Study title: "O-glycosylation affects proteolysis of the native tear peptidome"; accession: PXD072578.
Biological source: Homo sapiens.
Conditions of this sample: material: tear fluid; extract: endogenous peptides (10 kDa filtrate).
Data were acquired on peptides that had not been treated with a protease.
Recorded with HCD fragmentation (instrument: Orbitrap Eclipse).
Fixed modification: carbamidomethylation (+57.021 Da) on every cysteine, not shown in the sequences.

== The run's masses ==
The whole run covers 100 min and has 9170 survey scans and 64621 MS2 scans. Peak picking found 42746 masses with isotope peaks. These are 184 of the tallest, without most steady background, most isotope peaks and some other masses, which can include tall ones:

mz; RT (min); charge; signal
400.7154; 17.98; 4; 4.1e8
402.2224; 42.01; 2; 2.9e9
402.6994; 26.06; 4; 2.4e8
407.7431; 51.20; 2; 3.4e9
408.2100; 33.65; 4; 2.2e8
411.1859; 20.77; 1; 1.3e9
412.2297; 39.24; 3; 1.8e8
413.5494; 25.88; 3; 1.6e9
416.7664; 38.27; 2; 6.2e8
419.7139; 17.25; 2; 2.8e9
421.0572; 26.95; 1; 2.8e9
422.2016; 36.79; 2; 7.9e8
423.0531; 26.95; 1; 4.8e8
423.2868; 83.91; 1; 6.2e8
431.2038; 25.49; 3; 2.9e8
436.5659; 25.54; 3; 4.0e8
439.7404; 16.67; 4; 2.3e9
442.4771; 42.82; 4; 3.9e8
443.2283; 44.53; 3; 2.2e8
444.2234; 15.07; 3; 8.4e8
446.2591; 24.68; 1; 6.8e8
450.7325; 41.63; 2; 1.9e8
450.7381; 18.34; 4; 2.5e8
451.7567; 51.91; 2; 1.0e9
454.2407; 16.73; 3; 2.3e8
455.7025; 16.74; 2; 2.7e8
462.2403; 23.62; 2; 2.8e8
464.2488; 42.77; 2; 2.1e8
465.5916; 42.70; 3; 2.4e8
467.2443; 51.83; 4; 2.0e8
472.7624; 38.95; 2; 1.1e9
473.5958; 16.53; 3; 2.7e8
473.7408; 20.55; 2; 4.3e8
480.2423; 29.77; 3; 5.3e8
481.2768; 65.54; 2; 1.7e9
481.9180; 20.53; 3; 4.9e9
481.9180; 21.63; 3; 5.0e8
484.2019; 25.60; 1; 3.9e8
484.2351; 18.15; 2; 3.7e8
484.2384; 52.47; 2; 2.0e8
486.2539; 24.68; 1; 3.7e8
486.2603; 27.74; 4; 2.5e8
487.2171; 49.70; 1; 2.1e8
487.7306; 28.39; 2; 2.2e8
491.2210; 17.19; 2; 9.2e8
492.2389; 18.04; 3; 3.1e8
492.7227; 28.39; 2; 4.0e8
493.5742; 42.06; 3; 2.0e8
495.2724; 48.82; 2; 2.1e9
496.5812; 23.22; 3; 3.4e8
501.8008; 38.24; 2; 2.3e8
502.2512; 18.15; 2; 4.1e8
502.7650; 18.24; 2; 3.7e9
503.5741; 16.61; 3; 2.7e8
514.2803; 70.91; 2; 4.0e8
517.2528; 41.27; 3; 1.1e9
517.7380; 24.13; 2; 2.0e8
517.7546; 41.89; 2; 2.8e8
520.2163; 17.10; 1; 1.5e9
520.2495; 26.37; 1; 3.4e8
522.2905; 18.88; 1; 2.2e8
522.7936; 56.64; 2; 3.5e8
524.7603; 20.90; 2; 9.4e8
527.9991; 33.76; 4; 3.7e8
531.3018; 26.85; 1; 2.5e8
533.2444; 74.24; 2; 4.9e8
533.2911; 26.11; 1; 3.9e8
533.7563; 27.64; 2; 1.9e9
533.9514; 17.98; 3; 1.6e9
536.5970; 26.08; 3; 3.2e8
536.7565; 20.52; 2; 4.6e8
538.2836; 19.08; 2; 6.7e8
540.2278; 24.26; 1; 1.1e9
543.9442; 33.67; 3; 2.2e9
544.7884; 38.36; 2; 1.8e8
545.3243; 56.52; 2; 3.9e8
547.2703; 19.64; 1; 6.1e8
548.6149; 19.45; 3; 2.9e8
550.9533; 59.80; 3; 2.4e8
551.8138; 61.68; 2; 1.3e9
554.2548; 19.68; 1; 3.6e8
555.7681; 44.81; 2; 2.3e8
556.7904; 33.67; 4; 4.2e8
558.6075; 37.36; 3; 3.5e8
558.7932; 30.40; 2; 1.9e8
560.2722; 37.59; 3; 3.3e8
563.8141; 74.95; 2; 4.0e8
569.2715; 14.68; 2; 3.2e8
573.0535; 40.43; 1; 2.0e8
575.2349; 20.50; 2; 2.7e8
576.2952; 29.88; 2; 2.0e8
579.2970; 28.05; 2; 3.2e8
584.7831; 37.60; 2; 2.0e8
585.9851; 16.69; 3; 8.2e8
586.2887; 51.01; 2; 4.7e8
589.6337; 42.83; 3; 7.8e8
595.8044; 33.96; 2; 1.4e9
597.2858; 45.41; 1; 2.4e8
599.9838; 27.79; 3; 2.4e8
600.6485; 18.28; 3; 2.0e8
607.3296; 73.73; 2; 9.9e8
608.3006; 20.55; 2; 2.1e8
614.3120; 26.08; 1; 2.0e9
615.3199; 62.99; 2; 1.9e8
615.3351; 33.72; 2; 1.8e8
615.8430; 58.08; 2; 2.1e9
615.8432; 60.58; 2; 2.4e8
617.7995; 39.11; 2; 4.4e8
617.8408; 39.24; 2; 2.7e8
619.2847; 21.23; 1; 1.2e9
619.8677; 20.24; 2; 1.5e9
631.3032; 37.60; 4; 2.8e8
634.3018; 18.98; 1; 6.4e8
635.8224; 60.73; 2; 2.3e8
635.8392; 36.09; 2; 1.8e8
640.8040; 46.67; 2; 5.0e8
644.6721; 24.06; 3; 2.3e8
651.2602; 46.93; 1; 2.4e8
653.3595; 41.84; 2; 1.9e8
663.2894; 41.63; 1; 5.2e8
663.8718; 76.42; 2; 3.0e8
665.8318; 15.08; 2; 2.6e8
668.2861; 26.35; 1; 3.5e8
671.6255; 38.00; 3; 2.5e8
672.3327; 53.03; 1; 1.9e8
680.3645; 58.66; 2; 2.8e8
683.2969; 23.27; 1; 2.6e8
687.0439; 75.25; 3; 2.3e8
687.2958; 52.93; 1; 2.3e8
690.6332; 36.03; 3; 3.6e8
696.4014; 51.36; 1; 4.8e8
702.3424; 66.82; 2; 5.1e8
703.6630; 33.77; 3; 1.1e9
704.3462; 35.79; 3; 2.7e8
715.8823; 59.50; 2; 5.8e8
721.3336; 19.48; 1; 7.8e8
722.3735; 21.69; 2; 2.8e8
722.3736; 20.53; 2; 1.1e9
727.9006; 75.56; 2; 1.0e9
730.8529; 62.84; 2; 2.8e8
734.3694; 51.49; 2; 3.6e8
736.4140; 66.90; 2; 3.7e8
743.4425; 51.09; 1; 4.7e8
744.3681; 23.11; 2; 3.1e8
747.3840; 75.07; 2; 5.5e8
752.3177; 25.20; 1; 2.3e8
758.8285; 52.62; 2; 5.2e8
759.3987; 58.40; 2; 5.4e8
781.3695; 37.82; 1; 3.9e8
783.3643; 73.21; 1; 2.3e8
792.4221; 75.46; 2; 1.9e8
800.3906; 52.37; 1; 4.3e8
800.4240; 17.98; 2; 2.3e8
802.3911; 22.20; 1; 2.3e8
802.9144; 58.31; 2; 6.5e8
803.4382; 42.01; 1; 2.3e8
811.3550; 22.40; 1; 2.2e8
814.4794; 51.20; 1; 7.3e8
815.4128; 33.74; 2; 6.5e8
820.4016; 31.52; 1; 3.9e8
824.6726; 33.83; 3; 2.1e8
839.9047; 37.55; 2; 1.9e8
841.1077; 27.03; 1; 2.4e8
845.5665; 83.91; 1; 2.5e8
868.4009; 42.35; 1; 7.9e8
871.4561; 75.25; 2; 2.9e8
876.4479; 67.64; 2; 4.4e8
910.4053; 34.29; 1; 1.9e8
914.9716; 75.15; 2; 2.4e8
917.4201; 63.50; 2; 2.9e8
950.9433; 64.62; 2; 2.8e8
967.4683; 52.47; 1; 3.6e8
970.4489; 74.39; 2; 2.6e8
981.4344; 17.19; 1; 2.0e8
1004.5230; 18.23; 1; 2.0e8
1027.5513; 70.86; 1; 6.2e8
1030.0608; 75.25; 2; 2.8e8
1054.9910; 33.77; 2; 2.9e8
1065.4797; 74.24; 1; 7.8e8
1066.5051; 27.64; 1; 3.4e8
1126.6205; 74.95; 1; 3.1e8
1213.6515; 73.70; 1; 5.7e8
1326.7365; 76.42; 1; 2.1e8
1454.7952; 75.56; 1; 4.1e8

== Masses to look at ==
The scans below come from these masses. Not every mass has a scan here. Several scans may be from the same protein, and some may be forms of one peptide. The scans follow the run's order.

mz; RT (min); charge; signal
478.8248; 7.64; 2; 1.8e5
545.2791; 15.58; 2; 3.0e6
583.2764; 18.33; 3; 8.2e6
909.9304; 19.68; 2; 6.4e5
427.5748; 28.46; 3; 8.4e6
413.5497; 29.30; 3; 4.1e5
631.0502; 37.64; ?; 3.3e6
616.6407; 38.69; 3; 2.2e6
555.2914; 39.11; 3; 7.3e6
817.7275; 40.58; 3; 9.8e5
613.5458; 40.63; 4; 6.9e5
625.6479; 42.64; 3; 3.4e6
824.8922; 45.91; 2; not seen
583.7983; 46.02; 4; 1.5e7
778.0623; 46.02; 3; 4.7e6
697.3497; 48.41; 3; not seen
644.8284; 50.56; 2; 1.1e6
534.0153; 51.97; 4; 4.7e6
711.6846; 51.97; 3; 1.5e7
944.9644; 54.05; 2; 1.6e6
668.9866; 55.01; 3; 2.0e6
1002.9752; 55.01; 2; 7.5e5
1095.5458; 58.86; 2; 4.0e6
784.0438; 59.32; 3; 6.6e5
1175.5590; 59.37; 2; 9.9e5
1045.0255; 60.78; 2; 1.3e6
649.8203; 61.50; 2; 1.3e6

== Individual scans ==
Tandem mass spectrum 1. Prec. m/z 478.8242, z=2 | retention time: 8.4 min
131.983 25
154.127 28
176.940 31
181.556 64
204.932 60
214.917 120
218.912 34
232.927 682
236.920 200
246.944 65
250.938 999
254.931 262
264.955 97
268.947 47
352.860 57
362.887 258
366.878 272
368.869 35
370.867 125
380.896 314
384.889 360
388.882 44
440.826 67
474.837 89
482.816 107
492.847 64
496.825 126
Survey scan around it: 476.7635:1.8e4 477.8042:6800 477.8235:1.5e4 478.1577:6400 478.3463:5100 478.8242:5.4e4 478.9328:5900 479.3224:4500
Sequences that fit: no reliable match

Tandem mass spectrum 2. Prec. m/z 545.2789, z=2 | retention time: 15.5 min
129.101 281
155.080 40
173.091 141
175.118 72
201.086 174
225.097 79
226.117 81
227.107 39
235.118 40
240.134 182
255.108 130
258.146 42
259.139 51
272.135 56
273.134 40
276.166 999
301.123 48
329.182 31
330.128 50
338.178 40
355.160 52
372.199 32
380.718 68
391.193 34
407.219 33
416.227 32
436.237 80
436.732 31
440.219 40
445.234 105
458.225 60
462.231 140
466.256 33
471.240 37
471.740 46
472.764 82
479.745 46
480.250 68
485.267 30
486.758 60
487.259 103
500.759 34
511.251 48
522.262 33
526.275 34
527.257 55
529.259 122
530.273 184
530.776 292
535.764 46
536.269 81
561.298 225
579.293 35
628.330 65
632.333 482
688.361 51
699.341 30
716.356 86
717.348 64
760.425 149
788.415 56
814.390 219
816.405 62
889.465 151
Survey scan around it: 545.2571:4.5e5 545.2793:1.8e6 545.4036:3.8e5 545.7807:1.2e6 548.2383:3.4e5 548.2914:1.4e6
Sequences that fit: {"AEEKAVADTR": "confident"}
Source protein: Polymeric immunoglobulin receptor (PIGR, P01833)
Assigned peaks:
y2	276.166
y6	632.333
y5	561.298
b8	814.390
internal EK-H2O	240.134
b2	201.086
y8	889.465
y7	760.425
a2	173.091
y4	462.231
b5	529.259
y8(2+)	445.234
parent-H2O(2+)	536.269
y8-H2O(2+)	436.237
y1	175.118
y7(2+)	380.718
b6	628.330
b4	458.225
y2-NH3	259.139
b3	330.128
b5-H2O	511.251
internal EK	258.146
b4-H2O	440.219
y9-H2O(2+)	500.759
y3	391.193
y7-NH3(2+)	372.199
internal EKA	329.182
y8-NH3(2+)	436.732

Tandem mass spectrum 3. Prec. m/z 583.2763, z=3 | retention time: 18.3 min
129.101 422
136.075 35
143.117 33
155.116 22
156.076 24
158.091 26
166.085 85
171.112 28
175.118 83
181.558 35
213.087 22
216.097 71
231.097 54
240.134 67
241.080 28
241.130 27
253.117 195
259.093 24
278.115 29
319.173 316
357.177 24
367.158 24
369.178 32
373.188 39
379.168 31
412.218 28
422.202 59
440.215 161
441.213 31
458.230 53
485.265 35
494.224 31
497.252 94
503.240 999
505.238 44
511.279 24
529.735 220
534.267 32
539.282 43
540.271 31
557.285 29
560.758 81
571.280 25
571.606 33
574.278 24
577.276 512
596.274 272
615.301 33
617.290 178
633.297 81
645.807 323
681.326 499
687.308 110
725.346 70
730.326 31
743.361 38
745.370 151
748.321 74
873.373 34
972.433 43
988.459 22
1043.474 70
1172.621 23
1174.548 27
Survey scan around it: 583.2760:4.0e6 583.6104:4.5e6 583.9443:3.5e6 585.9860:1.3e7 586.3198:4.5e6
Sequences that fit: {"EEKAVADTRDQADGSR": "confident"}
Source protein: Polymeric immunoglobulin receptor (PIGR, P01833)
Assigned peaks:
y9(2+)	503.240
parent-H2O(3+)	577.276
y13(2+)	681.326
y12(2+)	645.807
y3	319.173
y11(2+)	596.274
y5(2+)	253.117
b4-H2O	440.215
y14(2+)	745.370
y14(3+)	497.252
y1	175.118
y10(2+)	560.758
y6	633.297
y7	748.321
b7-H2O	725.346
a2	231.097
b4	458.230
y5	505.238
b5-H2O	539.282
b7	743.361
internal AV-CO	143.117
b3-H2O	369.178
b5-NH3	540.271
y7-H2O	730.326
b5	557.285
internal AV	171.112
b2-H2O	241.080
y1-NH3	158.091
internal AVAD	357.177
b2	259.093
y9-NH3	988.459

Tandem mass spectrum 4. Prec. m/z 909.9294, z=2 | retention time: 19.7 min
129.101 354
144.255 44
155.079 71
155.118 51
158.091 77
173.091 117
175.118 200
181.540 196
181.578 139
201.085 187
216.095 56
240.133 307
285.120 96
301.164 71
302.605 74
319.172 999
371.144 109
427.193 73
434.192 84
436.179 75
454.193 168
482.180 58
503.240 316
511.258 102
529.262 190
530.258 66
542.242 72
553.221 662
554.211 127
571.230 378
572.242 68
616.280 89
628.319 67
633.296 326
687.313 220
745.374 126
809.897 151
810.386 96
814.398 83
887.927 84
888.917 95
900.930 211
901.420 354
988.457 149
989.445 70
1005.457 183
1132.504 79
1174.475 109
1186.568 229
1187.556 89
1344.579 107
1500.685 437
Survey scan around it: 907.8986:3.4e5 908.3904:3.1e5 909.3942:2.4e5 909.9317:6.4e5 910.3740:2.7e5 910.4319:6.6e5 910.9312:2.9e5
Against scan 3, the neutral mass is about 71.04 Da heavier. Recurring here: scan 3's y1, y3, y6, y9(2+) and y14(2+). Moved by the same mass: scan 3's b4 to 529.262 (b5 here), b5 to 628.319 (b6 here), b7 to 814.398 (b8 here).
Sequences that fit: {"AEEKAVADTRDQADGSR": "confident"}
Source protein: Polymeric immunoglobulin receptor (PIGR, P01833)
Assigned peaks:
y3	319.172
b14	1500.685
parent-NH3(2+)	901.420
y6	633.296
y9(2+)	503.240
b11	1186.568
parent-H2O(2+)	900.930
y1	175.118
b5	529.262
b2	201.085
y9	1005.457
y15(2+)	809.897
y9-NH3	988.457
y14(2+)	745.374
a2	173.091
b5-H2O	511.258
y6-NH3	616.280
y4	434.192
b8	814.398
y1-NH3	158.091
y3-H2O	301.164
b6	628.319

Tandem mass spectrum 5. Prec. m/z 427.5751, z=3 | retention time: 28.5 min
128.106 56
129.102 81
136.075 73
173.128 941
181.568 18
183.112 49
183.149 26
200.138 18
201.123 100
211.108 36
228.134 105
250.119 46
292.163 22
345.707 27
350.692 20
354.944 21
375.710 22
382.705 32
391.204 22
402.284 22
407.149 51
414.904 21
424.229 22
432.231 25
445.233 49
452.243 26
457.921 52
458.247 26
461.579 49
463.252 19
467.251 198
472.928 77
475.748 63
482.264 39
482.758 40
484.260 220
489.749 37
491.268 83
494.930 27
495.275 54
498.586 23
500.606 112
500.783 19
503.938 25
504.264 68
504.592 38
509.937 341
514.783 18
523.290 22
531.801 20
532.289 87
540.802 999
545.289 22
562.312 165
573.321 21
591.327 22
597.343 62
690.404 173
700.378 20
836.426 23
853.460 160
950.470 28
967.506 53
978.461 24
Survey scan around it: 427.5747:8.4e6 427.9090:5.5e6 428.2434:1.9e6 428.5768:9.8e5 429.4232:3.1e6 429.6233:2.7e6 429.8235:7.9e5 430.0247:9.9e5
Sequences that fit: {"SILNYKCRKV": "confident"}
Source protein: Cystatin-D (CST5, P28325)
Assigned peaks:
y8(2+)	540.802
a2	173.128
y7(2+)	484.260
y5	690.404
y4	562.312
internal LN	228.134
b2	201.123
y8-NH3(2+)	532.289
immonium Y	136.075
y7-NH3(2+)	475.748
y9(2+)	597.343
y7	967.506
b2-H2O	183.112
internal KCR	445.233
y5(2+)	345.707
y3	402.284
y4-NH3	545.289
internal YK	292.163
internal LN-CO	200.138

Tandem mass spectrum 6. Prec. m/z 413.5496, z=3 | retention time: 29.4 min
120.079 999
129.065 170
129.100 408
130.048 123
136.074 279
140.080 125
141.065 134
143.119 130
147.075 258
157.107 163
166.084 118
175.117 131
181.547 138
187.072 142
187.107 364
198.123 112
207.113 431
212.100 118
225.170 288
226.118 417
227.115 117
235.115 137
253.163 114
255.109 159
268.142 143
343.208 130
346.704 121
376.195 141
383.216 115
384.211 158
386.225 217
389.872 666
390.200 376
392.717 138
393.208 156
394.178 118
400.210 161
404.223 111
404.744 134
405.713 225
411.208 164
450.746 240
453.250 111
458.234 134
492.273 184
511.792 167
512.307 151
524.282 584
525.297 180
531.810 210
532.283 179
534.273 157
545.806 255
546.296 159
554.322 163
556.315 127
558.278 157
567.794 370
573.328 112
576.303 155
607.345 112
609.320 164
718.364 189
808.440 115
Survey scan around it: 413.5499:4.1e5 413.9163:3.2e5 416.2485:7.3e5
Sequences that fit: not identified

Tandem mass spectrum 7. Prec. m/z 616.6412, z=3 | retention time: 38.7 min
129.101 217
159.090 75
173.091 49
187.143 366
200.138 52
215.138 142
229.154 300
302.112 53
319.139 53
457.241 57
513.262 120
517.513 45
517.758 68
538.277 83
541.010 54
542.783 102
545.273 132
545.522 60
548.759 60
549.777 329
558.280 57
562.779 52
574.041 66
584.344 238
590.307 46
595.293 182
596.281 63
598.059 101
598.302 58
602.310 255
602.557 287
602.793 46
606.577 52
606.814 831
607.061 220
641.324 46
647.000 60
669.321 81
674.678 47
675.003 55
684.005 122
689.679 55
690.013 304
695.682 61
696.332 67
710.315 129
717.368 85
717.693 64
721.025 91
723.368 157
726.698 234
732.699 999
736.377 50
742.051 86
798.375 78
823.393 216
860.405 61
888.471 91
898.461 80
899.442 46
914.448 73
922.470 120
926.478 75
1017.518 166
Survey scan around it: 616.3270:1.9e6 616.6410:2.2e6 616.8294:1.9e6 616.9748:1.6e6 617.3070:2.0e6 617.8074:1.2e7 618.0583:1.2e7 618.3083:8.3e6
Sequences that fit: {"KADAAPDEKVLDSGFRE": "probable"}
Source protein: Polymeric immunoglobulin receptor (PIGR, P01833)
Assigned peaks:
y7	823.393
y5	595.293
y6	710.315
y8	922.470
b10(2+)	513.262
b7	669.321
b8	798.375
y12(2+)	696.332
y16(2+)	860.405
b5	457.241
b2	200.138
y10(2+)	590.307
a7	641.324

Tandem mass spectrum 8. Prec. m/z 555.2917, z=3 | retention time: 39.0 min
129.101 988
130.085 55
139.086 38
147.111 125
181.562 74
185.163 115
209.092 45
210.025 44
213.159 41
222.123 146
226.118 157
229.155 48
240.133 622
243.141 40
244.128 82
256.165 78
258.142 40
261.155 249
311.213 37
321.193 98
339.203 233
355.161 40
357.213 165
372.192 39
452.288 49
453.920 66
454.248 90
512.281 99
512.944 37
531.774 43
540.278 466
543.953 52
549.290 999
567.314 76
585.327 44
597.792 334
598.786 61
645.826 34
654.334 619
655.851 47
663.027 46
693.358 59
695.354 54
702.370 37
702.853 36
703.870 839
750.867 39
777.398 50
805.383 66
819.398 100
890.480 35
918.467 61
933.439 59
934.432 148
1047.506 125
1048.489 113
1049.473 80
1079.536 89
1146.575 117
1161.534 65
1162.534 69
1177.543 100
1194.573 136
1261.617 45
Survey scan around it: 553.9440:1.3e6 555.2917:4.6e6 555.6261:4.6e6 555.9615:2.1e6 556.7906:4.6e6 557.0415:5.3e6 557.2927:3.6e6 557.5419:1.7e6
Sequences that fit: {"EKVLDSGFREIENK": "probable"}
Source protein: Polymeric immunoglobulin receptor (PIGR, P01833)
Assigned peaks:
parent-H2O(3+)	549.290
y1-H2O	129.101
y12(2+)	703.870
b2-H2O	240.133
y11(2+)	654.334
y9(2+)	540.278
y10(2+)	597.792
y2	261.155
b3-H2O	339.203
b3	357.213
y10	1194.573
y1	147.111
internal VL-CO	185.163
y10-NH3	1177.543
y13(3+)	512.281
y9	1079.536
y2-NH3	244.128
b5-H2O	567.314
y7-NH3	918.467
b12-H2O(2+)	693.358
y1-NH3	130.085
y12-NH3(2+)	695.354
b4-H2O	452.288
b5	585.327
y9-NH3(2+)	531.774
internal VL	213.159
b2	258.142
y4-H2O(2+)	243.141
b13-NH3(2+)	750.867
y3-H2O	372.192
b12(2+)	702.370
y11-NH3(2+)	645.826

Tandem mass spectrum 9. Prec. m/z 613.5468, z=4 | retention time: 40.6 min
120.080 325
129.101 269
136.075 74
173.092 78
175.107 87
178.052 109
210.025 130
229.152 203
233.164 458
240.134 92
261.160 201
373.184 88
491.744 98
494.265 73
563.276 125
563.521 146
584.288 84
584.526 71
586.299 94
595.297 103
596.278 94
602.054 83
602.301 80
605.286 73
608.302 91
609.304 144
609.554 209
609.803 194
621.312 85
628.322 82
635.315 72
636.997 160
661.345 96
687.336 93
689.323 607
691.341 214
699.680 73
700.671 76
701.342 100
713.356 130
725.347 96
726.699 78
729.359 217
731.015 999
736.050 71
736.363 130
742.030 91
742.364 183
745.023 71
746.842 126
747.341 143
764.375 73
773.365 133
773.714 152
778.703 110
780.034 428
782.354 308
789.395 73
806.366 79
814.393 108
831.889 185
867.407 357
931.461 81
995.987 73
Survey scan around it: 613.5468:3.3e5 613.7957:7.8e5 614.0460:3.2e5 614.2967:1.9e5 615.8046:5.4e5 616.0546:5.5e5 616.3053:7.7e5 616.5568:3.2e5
Sequences that fit: {"LFAEEKAVADTRDQADGSRASVD": "confident"}
Source protein: Polymeric immunoglobulin receptor (PIGR, P01833)
Assigned peaks:
y21(3+)	731.015
y13(2+)	689.323
a2	233.164
y22(3+)	780.034
y17(2+)	867.407
immonium F	120.080
y15(2+)	782.354
y7	691.341
parent-NH3(4+)+i	609.554
b2	261.160
parent-NH3(4+)+2i	609.803
y16(2+)	831.889
parent-NH3(4+)	609.304
y14(2+)+i	747.341
y14(2+)	746.842
b15-H2O(2+)	814.393
b6-NH3	701.342
internal DTR	373.184
y18(3+)	621.312
y18(2+)	931.461
y8	806.366
y19(2+)	995.987

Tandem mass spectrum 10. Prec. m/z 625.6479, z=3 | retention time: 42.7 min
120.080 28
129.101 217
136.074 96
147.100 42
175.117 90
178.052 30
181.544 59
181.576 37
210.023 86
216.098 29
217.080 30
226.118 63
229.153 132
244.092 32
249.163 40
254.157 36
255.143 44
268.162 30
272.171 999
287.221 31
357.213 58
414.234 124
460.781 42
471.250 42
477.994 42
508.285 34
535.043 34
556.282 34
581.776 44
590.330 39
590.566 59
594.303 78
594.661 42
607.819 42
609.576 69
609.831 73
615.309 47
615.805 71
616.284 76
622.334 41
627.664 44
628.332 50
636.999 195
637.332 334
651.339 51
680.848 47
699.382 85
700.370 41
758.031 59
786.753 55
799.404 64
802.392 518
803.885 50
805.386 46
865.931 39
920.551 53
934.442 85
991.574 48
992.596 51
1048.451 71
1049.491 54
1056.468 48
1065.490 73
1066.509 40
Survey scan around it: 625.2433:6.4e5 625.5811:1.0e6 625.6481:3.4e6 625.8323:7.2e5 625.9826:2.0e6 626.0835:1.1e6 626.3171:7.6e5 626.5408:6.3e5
Sequences that fit: {"DSGFREIENKAIQDPR": "confident"}
Source protein: Polymeric immunoglobulin receptor (PIGR, P01833)
Assigned peaks:
y2	272.171
b14(2+)	802.392
y7(2+)	414.234
y1	175.117
b8	934.442
y6	699.382
b9	1048.451
b11-H2O(2+)+i	615.805
y5	628.332
b12(2+)	680.848
b11-H2O(2+)	615.309
b7	805.386
y2-NH3	255.143
internal EN	244.092
internal EN-CO	216.098
immonium F	120.080

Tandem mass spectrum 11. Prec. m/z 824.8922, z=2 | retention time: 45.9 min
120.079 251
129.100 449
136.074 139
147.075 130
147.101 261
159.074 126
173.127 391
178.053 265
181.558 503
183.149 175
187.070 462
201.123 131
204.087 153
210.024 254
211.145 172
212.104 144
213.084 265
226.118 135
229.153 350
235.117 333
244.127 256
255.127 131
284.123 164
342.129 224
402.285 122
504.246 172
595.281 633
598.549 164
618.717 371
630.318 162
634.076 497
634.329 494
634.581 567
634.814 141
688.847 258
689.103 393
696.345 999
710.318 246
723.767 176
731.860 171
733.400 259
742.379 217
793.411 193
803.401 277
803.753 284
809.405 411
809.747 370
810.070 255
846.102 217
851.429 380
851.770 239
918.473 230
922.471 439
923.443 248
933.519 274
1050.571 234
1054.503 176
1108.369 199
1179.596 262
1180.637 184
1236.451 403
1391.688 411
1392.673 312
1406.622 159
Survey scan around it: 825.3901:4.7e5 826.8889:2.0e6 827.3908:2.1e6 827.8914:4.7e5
Against scan 7, this peptide measures about 199.13 Da lighter. Shared peaks include that scan's y5, y6, y8 and y12(2+).
Sequences that fit: {"DAAPDEKVLDSGFRE": "confident"}
Source protein: Polymeric immunoglobulin receptor (PIGR, P01833)
Assigned peaks:
y12(2+)	696.345
y5	595.281
b2	187.070
y8	922.471
y12	1391.688
y10	1179.596
immonium F	120.079
y6	710.318
y9	1050.571
internal PDE	342.129
b10	1054.503
y13(2+)	731.860
internal APD	284.123
a2	159.074

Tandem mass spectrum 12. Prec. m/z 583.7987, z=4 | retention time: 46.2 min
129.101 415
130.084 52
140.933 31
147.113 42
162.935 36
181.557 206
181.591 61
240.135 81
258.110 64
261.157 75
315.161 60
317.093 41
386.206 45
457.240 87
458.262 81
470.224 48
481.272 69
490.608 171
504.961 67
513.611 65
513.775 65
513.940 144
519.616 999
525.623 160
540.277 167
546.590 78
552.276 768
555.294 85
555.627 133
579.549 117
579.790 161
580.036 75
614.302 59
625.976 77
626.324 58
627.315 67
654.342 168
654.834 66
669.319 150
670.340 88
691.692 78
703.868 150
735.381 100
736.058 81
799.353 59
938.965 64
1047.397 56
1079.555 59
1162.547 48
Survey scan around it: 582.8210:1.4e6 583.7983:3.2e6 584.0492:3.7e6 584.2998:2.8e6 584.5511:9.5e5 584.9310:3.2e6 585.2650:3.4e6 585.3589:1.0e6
Against scan 7, this peptide measures about 484.26 Da heavier. Shared peaks include that scan's b5 and b7. Moved by the same mass: that scan's y5 to 1079.555 (y9 here).
Sequences that fit: {"KADAAPDEKVLDSGFREIENK": "probable"}
Source protein: Polymeric immunoglobulin receptor (PIGR, P01833)
Assigned peaks:
y1-H2O	129.101
y11(2+)	654.342
y9(2+)	540.277
b7	669.319
y12(2+)	703.868
y14(3+)+i	555.627
parent-NH3(4+)	579.549
b5	457.240
y14(3+)	555.294
internal AAP	240.135
y16(3+)	625.976
y2	261.157
b12(2+)	627.315
internal ADA	258.110
b3	315.161
y9	1079.555
y5-H2O	614.302
y1-NH3	130.084
internal PDEK	470.224
b4	386.206
y1	147.113

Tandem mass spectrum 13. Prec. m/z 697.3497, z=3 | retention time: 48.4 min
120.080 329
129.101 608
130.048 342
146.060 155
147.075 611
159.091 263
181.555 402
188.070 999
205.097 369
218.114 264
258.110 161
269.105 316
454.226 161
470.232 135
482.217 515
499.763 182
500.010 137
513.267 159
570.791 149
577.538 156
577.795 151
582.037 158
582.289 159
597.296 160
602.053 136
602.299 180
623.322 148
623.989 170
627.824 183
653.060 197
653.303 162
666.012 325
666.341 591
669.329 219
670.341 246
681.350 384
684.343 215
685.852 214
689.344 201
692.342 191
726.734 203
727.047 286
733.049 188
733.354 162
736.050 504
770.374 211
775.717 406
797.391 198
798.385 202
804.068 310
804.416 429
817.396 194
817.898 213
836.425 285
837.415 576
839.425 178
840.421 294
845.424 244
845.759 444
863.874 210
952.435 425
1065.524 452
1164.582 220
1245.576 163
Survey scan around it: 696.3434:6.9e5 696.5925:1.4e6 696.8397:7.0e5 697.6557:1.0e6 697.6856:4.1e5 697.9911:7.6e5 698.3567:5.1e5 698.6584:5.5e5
Against scan 7, the neutral mass is about 242.13 Da heavier. The peaks in common include that scan's b7 and b10(2+). Moved by the same mass, divided by the ion's charge: that scan's y5 to 837.415 (y7 here), y6 to 952.435 (y8 here), y7 to 1065.524 (y9 here), y8 to 1164.582 (y10 here), y12(2+) to 817.396 (y14(2+) here).
Sequences that fit: {"KADAAPDEKVLDSGFREIE": "probable"}
Source protein: Polymeric immunoglobulin receptor (PIGR, P01833)
Assigned peaks:
y7	837.415
y9	1065.524
y8	952.435
y1-H2O	130.048
immonium F	120.080
y10	1164.582
b7	669.329
y14(2+)+i	817.898
y14(2+)	817.396
y6-NH3	733.354
b10(2+)	513.267

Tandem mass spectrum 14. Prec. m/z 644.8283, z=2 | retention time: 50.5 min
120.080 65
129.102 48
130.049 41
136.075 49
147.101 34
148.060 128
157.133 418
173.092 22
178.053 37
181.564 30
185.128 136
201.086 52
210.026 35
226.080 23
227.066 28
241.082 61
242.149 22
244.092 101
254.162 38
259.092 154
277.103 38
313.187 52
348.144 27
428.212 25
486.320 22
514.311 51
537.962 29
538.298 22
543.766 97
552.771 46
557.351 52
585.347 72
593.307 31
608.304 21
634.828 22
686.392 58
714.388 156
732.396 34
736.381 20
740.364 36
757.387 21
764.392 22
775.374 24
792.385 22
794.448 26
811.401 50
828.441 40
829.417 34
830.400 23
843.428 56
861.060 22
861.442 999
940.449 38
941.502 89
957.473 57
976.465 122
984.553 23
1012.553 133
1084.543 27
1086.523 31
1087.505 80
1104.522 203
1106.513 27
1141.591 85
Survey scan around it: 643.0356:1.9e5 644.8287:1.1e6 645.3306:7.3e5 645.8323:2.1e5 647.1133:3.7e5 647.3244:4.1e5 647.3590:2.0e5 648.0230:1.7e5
Sequences that fit: {"AIQDPRLFAEE": "confident"}
Source protein: Polymeric immunoglobulin receptor (PIGR, P01833)
Assigned peaks:
y7	861.442
a2	157.133
y9	1104.522
internal PRLFAE	714.388
y2-H2O	259.092
b2	185.128
b9	1012.553
y1	148.060
y8	976.465
internal QD	244.092
y9-H2O(2+)	543.766
b8	941.502
b10	1141.591
y9-NH3	1087.505
internal PRLFA	585.347
immonium F	120.080
y7-H2O	843.428
b3	313.187
internal AE	201.086
internal PRLF	514.311
y9(2+)	552.771
y1-H2O	130.049
y2	277.103
internal PR	254.162
y9-H2O	1086.523
y3	348.144
b7	794.448
b4	428.212
a9	984.553
y6	764.392
internal AE-CO	173.092
internal IQ	242.149
y5	608.304

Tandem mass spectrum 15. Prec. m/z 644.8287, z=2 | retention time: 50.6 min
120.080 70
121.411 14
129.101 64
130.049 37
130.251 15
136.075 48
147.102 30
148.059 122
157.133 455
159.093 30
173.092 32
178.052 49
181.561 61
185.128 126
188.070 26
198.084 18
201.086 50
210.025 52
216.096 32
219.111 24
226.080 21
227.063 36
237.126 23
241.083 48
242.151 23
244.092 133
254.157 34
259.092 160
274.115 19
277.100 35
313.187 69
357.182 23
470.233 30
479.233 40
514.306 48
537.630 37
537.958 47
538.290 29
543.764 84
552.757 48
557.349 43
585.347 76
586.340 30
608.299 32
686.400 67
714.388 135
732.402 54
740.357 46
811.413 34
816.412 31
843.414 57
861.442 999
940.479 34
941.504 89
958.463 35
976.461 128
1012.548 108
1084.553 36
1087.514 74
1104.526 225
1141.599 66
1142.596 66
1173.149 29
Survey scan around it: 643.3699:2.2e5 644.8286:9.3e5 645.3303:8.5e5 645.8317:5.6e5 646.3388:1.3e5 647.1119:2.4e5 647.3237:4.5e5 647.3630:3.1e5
Same precursor as scan 14 and at about the same time. Recurring here: that scan's b9, b10, y1, y2, y5, y7, y8 and y9.
Sequences that fit: {"AIQDPRLFAEE": "confident"}
Source protein: Polymeric immunoglobulin receptor (PIGR, P01833)
Assigned peaks:
y7	861.442
a2	157.133
y9	1104.526
y2-H2O	259.092
internal PRLFAE	714.388
internal QD	244.092
y8	976.461
b2	185.128
y1	148.059
b9	1012.548
b8	941.504
y9-H2O(2+)	543.764
internal PRLFA	585.347
y9-NH3	1087.514
immonium F	120.080
b3	313.187
b10+i	1142.596
b10	1141.599
internal AE	201.086
y9(2+)	552.757
y1-H2O	130.049
y2	277.100
y8-H2O	958.463
internal QD-CO	216.096
internal AE-CO	173.092
y5	608.299
internal FA	219.111
internal IQ	242.151

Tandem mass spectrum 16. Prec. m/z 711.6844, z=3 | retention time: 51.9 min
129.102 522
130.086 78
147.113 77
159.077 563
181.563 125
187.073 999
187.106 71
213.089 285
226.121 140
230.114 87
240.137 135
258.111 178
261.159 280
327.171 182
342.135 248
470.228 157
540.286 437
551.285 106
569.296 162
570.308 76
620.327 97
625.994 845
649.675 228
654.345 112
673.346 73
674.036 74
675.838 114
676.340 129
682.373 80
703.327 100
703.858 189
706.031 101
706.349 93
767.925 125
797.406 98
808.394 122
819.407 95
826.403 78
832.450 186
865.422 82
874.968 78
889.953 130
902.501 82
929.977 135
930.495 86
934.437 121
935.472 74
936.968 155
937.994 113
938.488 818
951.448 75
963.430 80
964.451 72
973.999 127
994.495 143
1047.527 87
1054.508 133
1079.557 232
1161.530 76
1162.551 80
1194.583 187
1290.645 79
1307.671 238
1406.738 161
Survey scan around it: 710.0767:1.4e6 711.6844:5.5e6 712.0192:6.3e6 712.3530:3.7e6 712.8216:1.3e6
Compared with scan 12, the neutral mass is about 199.13 Da lighter. Shared peaks include scan 12's y1, y2, y9, y9(2+), y11(2+) and y12(2+). Moved by the same mass: that scan's b4 to 187.073 (b2 here), b5 to 258.111 (b3 here).
Sequences that fit: {"DAAPDEKVLDSGFREIENK": "confident"}
Source protein: Polymeric immunoglobulin receptor (PIGR, P01833)
Assigned peaks:
b2	187.073
y16(3+)	625.994
y16(2+)	938.488
a2	159.077
y1-H2O	129.102
y9(2+)	540.286
internal PD	213.089
y2	261.159
internal PDE	342.135
y11	1307.671
y9	1079.557
y17(3+)	649.675
y12(2+)	703.858
y10	1194.583
y14(2+)	832.450
b3	258.111
internal PDEKV	569.296
y12	1406.738
internal PDEK	470.228
b17(2+)	936.968
y16-NH3(2+)	929.977
internal AAP	240.137
b10	1054.508
y15(2+)	889.953
y17(2+)	973.999
y13(2+)	767.925
b8-H2O	808.394
y11(2+)	654.345
parent-NH3(3+)	706.031
a3	230.114
y11-NH3	1290.645
y1-NH3	130.086
b8	826.403
y1	147.113
y18(3+)	673.346

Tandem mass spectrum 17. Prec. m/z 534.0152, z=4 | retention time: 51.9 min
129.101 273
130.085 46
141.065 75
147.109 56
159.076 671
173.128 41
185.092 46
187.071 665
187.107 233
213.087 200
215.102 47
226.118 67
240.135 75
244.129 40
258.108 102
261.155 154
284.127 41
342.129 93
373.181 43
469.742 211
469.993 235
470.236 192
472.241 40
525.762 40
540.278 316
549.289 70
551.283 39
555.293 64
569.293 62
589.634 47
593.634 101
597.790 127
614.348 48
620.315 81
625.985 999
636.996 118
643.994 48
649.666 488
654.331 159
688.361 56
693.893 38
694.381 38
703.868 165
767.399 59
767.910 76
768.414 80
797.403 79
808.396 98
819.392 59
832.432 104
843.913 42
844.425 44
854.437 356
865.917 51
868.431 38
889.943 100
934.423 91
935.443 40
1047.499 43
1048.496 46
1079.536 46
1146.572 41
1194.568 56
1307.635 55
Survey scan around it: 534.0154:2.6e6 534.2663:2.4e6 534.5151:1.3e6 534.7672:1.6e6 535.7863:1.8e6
The same neutral mass as scan 16, in a different charge state and at about the same time. The peaks in common include that scan's y10, y11(2+), y12(2+), y13(2+), y14(2+), y15(2+), y16(3+) and y17(3+).
Sequences that fit: {"DAAPDEKVLDSGFREIENK": "confident"}
Source protein: Polymeric immunoglobulin receptor (PIGR, P01833)
Assigned peaks:
y16(3+)	625.985
a2	159.076
b2	187.071
y17(3+)	649.666
y9(2+)	540.278
y1-H2O	129.101
y16(4+)+i	469.993
y16(4+)	469.742
internal PD	213.087
b9(2+)	470.236
y12(2+)	703.868
y11(2+)	654.331
y2	261.155
y10(2+)	597.790
y14(2+)	832.432
b3	258.108
y15(3+)	593.634
y15(2+)	889.943
b8-H2O	808.396
internal PDE	342.129
y13(2+)+i	768.414
y13(2+)	767.910
internal AAP	240.135
y14(3+)	555.293
internal PDEKV	569.293
y10	1194.568
y11	1307.635
internal PD-CO	185.092
y1-NH3	130.085
y9	1079.536
internal DEKV	472.241
y2-NH3	244.129

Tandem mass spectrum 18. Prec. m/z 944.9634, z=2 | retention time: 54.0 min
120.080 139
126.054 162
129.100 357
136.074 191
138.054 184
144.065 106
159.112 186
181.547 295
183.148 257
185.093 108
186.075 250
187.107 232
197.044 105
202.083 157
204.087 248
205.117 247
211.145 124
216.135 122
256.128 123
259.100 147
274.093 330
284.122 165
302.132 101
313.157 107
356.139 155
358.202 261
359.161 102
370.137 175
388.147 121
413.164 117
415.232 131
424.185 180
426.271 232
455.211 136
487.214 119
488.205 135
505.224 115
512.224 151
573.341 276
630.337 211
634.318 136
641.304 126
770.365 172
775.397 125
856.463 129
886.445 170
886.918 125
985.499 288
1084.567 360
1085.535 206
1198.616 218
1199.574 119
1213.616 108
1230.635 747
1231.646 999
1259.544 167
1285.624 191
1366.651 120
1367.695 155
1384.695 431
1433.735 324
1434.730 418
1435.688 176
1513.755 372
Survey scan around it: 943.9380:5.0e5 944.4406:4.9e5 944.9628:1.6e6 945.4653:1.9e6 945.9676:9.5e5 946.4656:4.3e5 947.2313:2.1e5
Sequences that fit: {"KSPIFGPEEVNSVEGNSV": "confident"}
Source protein: Polymeric immunoglobulin receptor (PIGR, P01833)
Assigned peaks:
b13	1384.695
b14	1513.755
b10	1084.567
b9	985.499
b5	573.341
y2	205.117
b4	426.271
y2-H2O	187.107
b11	1198.616
b12	1285.624
b17(2+)	886.445
internal GPE	284.122
b13-NH3	1367.695
immonium F	120.080
b12-H2O(2+)	634.318
internal PEEV	455.211
y5-NH3	488.205
internal PIFG	415.232
b8	856.463
b2	216.135
internal EGNS	388.147
y5-H2O	487.214
internal GPEE	413.164
y5	505.224
y4-NH3	359.161
y3-NH3	302.132

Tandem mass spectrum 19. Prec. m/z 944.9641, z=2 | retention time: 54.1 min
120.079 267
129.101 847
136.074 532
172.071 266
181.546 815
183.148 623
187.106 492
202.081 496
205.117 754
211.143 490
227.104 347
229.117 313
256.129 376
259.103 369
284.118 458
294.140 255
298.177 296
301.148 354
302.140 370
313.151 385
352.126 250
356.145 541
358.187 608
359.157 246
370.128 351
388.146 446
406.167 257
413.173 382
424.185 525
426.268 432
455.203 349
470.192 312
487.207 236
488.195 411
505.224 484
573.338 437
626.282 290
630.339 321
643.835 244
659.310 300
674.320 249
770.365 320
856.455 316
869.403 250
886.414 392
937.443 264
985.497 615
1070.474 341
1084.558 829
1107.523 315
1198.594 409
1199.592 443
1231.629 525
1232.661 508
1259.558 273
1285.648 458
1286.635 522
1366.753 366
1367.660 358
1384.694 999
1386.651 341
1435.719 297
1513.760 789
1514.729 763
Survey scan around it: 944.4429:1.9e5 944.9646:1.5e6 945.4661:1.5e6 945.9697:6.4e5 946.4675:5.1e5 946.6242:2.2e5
The same precursor as scan 18 and at about the same time. The peaks in common include scan 18's b9, b10, b11, b12, b13, b14, y2 and y5.
Sequences that fit: {"KSPIFGPEEVNSVEGNSV": "confident"}
Source protein: Polymeric immunoglobulin receptor (PIGR, P01833)
Assigned peaks:
b13	1384.694
b10	1084.558
b14	1513.760
y2	205.117
b9	985.497
internal PEE	356.145
y2-H2O	187.106
y5	505.224
b12	1285.648
internal EGNS	388.146
b11+i	1199.592
b5	573.338
b4	426.268
y5-NH3	488.195
b11	1198.594
b17(2+)	886.414
y3-NH3	302.140
internal GNS	259.103
b13-NH3	1367.660
y3-H2O	301.148
b8	856.455
y12	1259.558
immonium F	120.079
y4-NH3	359.157
y5-H2O	487.207

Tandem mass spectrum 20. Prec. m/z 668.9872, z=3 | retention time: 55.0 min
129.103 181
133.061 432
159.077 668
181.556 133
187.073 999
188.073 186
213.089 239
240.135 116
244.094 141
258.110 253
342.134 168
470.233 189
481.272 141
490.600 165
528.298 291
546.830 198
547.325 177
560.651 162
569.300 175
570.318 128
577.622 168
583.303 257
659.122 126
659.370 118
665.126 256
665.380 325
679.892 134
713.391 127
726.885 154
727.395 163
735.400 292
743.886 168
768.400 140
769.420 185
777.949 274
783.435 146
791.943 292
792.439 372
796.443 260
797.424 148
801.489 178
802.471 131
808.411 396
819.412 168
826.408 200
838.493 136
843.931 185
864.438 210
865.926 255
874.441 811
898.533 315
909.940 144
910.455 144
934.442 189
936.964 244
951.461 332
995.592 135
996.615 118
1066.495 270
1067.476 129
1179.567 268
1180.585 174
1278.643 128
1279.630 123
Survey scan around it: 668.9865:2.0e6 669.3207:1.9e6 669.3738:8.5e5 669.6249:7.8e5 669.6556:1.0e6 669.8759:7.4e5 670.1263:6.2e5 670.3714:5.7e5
Compared with scan 16, the neutral mass is about 128.09 Da lighter. The peaks in common include scan 16's b2, b3, b8 and b17(2+). Shifted by that mass, divided by the ion's charge: that scan's y9 to 951.461 (y8 here), y10 to 1066.495 (y9 here), y11 to 1179.567 (y10 here), y12 to 1278.643 (y11 here), y14(2+) to 768.400 (y13(2+) here).
Sequences that fit: {"DAAPDEKVLDSGFREIEN": "confident"}
Source protein: Polymeric immunoglobulin receptor (PIGR, P01833)
Assigned peaks:
b2	187.073
y15(2+)	874.441
a2	159.077
y1	133.061
y8	951.461
y9	1066.495
y10	1179.567
y15-NH3(2+)	865.926
b3	258.110
b17(2+)	936.964
y7	864.438
b8	826.408
y8-NH3	934.442
internal PDEKV	569.300
internal PDE	342.134
y16(2+)	909.940
y2-H2O	244.094
y13(2+)	768.400
y11	1278.643
internal AAP	240.135

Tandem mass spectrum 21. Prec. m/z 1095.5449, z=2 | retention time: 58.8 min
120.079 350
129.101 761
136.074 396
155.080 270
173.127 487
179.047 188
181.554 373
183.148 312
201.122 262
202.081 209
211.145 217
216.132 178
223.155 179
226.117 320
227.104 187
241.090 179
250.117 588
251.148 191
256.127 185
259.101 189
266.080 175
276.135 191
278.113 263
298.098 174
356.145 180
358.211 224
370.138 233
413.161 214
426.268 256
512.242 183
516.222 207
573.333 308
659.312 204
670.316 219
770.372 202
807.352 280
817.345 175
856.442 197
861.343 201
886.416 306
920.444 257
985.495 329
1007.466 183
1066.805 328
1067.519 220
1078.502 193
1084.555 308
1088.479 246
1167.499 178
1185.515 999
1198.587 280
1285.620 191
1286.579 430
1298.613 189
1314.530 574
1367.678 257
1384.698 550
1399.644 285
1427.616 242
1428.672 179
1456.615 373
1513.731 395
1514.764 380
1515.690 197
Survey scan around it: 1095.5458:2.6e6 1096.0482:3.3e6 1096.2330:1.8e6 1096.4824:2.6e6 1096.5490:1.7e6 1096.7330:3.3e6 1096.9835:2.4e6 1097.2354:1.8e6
Against scan 19, the neutral mass is about 301.16 Da heavier. Recurring here: that scan's b8, b9, b10, b11, b12, b13, b14 and b17(2+).
Sequences that fit: {"KSPIFGPEEVNSVEGNSVSIT": "confident"}
Source protein: Polymeric immunoglobulin receptor (PIGR, P01833)
Assigned peaks:
b13	1384.698
b14	1513.731
immonium F	120.079
b9	985.495
b5	573.333
b10	1084.555
b17(2+)	886.416
b11	1198.587
b13-NH3	1367.678
b4	426.268
internal PIF	358.211
b10-NH3	1067.519
internal GPEE	413.161
b8	856.442
b12	1285.620
internal GNS	259.101
internal GNS-H2O	241.090
b2	216.132

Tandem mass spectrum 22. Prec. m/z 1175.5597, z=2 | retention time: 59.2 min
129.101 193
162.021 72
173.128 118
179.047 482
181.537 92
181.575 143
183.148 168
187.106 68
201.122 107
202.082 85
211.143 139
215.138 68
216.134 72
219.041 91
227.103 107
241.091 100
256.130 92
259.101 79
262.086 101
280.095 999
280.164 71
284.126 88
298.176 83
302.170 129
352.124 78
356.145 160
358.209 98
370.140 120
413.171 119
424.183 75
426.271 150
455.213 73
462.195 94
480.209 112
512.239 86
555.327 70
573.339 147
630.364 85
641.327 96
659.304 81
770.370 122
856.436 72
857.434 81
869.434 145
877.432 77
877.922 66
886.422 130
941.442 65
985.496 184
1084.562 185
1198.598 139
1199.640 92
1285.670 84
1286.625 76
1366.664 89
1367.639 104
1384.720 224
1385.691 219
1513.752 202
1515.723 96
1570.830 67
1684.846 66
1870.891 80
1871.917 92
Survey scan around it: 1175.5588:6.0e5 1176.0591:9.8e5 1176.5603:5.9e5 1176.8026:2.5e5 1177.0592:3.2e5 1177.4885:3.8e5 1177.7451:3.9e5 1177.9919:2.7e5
Relative to scan 21, the neutral mass is about 160.03 Da heavier. Recurring here: scan 21's b4, b5, b9, b10, b11, b13, b14 and b17(2+).
Sequences that fit: {"KSPIFGPEEVNSVEGNSVSITC": "confident"}
Source protein: Polymeric immunoglobulin receptor (PIGR, P01833)
Assigned peaks:
y2	280.095
y1	179.047
b13	1384.720
b14	1513.752
b10	1084.562
b9	985.496
internal PI-CO	183.148
internal PEE	356.145
b4	426.271
b5	573.339
internal PI	211.143
b11	1198.598
b17(2+)	886.422
internal SIT	302.170
internal SI-CO	173.128
y4	480.209
internal SI	201.122
internal PE	227.103
y2-H2O	262.086
internal GNS-H2O	241.091
internal PIF	358.209
internal PIFGPE	641.327
y4-H2O	462.195
b6	630.364
internal NS	202.082
internal SPI	298.176
b18	1870.891
internal GNS	259.101
b17-H2O(2+)	877.432
internal PEEV	455.213
b2	216.134
internal SPI-H2O	280.164
b5-H2O	555.327
internal IT	215.138
internal SV	187.106
b17-NH3(2+)	877.922
b16	1684.846

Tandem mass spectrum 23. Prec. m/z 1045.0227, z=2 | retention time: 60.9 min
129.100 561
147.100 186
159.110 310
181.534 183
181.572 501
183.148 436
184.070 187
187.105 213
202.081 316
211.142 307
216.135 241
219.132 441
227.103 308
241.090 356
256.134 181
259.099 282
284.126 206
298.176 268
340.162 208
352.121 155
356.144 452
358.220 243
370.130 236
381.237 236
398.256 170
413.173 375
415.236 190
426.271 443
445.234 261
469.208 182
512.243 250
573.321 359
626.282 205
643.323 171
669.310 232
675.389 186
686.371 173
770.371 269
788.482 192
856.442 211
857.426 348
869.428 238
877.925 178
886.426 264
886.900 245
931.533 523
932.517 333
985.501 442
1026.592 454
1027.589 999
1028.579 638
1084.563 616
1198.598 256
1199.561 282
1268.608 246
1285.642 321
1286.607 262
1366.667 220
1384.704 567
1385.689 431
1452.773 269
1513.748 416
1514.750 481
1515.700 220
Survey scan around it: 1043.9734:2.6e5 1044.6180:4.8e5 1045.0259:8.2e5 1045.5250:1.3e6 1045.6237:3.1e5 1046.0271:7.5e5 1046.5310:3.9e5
Relative to scan 21, the neutral mass is about 101.04 Da lighter. Shared peaks include that scan's b8, b9, b10, b11, b12, b13, b14 and b17(2+).
Sequences that fit: {"KSPIFGPEEVNSVEGNSVSI": "confident"}
Source protein: Polymeric immunoglobulin receptor (PIGR, P01833)
Assigned peaks:
b10	1084.563
b13	1384.704
b14+i	1514.750
internal PEE	356.144
b4	426.271
b9	985.501
y2	219.132
b14	1513.748
b12	1285.642
internal SPI	298.176
b17(2+)	886.426
b11	1198.598
b12-NH3	1268.608
b2	216.135
b8	856.442
b17-NH3(2+)	877.925
b12(2+)	643.323

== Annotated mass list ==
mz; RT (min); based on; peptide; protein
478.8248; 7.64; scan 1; not assigned; -
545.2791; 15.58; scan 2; AEEKAVADTR; PIGR
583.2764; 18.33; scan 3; EEKAVADTRDQADGSR; PIGR
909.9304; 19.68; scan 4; AEEKAVADTRDQADGSR; PIGR
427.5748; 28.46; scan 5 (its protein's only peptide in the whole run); SILNYKCRKV; CST5 (rests on one peptide)
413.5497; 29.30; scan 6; not assigned; -
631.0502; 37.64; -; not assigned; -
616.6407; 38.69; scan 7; KADAAPDEKVLDSGFRE; PIGR
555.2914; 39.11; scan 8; EKVLDSGFREIENK; PIGR
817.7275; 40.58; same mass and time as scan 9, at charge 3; LFAEEKAVADTRDQADGSRASVD; PIGR
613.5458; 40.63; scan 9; LFAEEKAVADTRDQADGSRASVD; PIGR
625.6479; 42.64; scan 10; DSGFREIENKAIQDPR; PIGR
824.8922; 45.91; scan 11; DAAPDEKVLDSGFRE; PIGR
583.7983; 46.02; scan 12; KADAAPDEKVLDSGFREIENK; PIGR
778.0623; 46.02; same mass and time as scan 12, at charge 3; KADAAPDEKVLDSGFREIENK; PIGR
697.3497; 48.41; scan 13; KADAAPDEKVLDSGFREIE; PIGR
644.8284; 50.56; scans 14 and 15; AIQDPRLFAEE; PIGR
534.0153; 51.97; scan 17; DAAPDEKVLDSGFREIENK; PIGR
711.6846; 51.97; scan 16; DAAPDEKVLDSGFREIENK; PIGR
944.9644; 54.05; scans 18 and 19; KSPIFGPEEVNSVEGNSV; PIGR
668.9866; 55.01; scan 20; DAAPDEKVLDSGFREIEN; PIGR
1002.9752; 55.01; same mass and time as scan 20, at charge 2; DAAPDEKVLDSGFREIEN; PIGR
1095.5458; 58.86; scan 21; KSPIFGPEEVNSVEGNSVSIT; PIGR
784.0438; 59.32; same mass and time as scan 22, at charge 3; KSPIFGPEEVNSVEGNSVSITC; PIGR
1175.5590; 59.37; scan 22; KSPIFGPEEVNSVEGNSVSITC; PIGR
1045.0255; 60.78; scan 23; KSPIFGPEEVNSVEGNSVSI; PIGR
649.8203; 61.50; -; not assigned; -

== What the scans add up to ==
- Scans 2, 3, 4, 7, 8, 9, 10, 11, 12, 13, 14, 15, 16, 17, 18, 19, 20, 21, 22 and 23: 17 peptides of Polymeric immunoglobulin receptor (PIGR, P01833). These scans cover residues 19-40 and 577-626 of its 764 residues.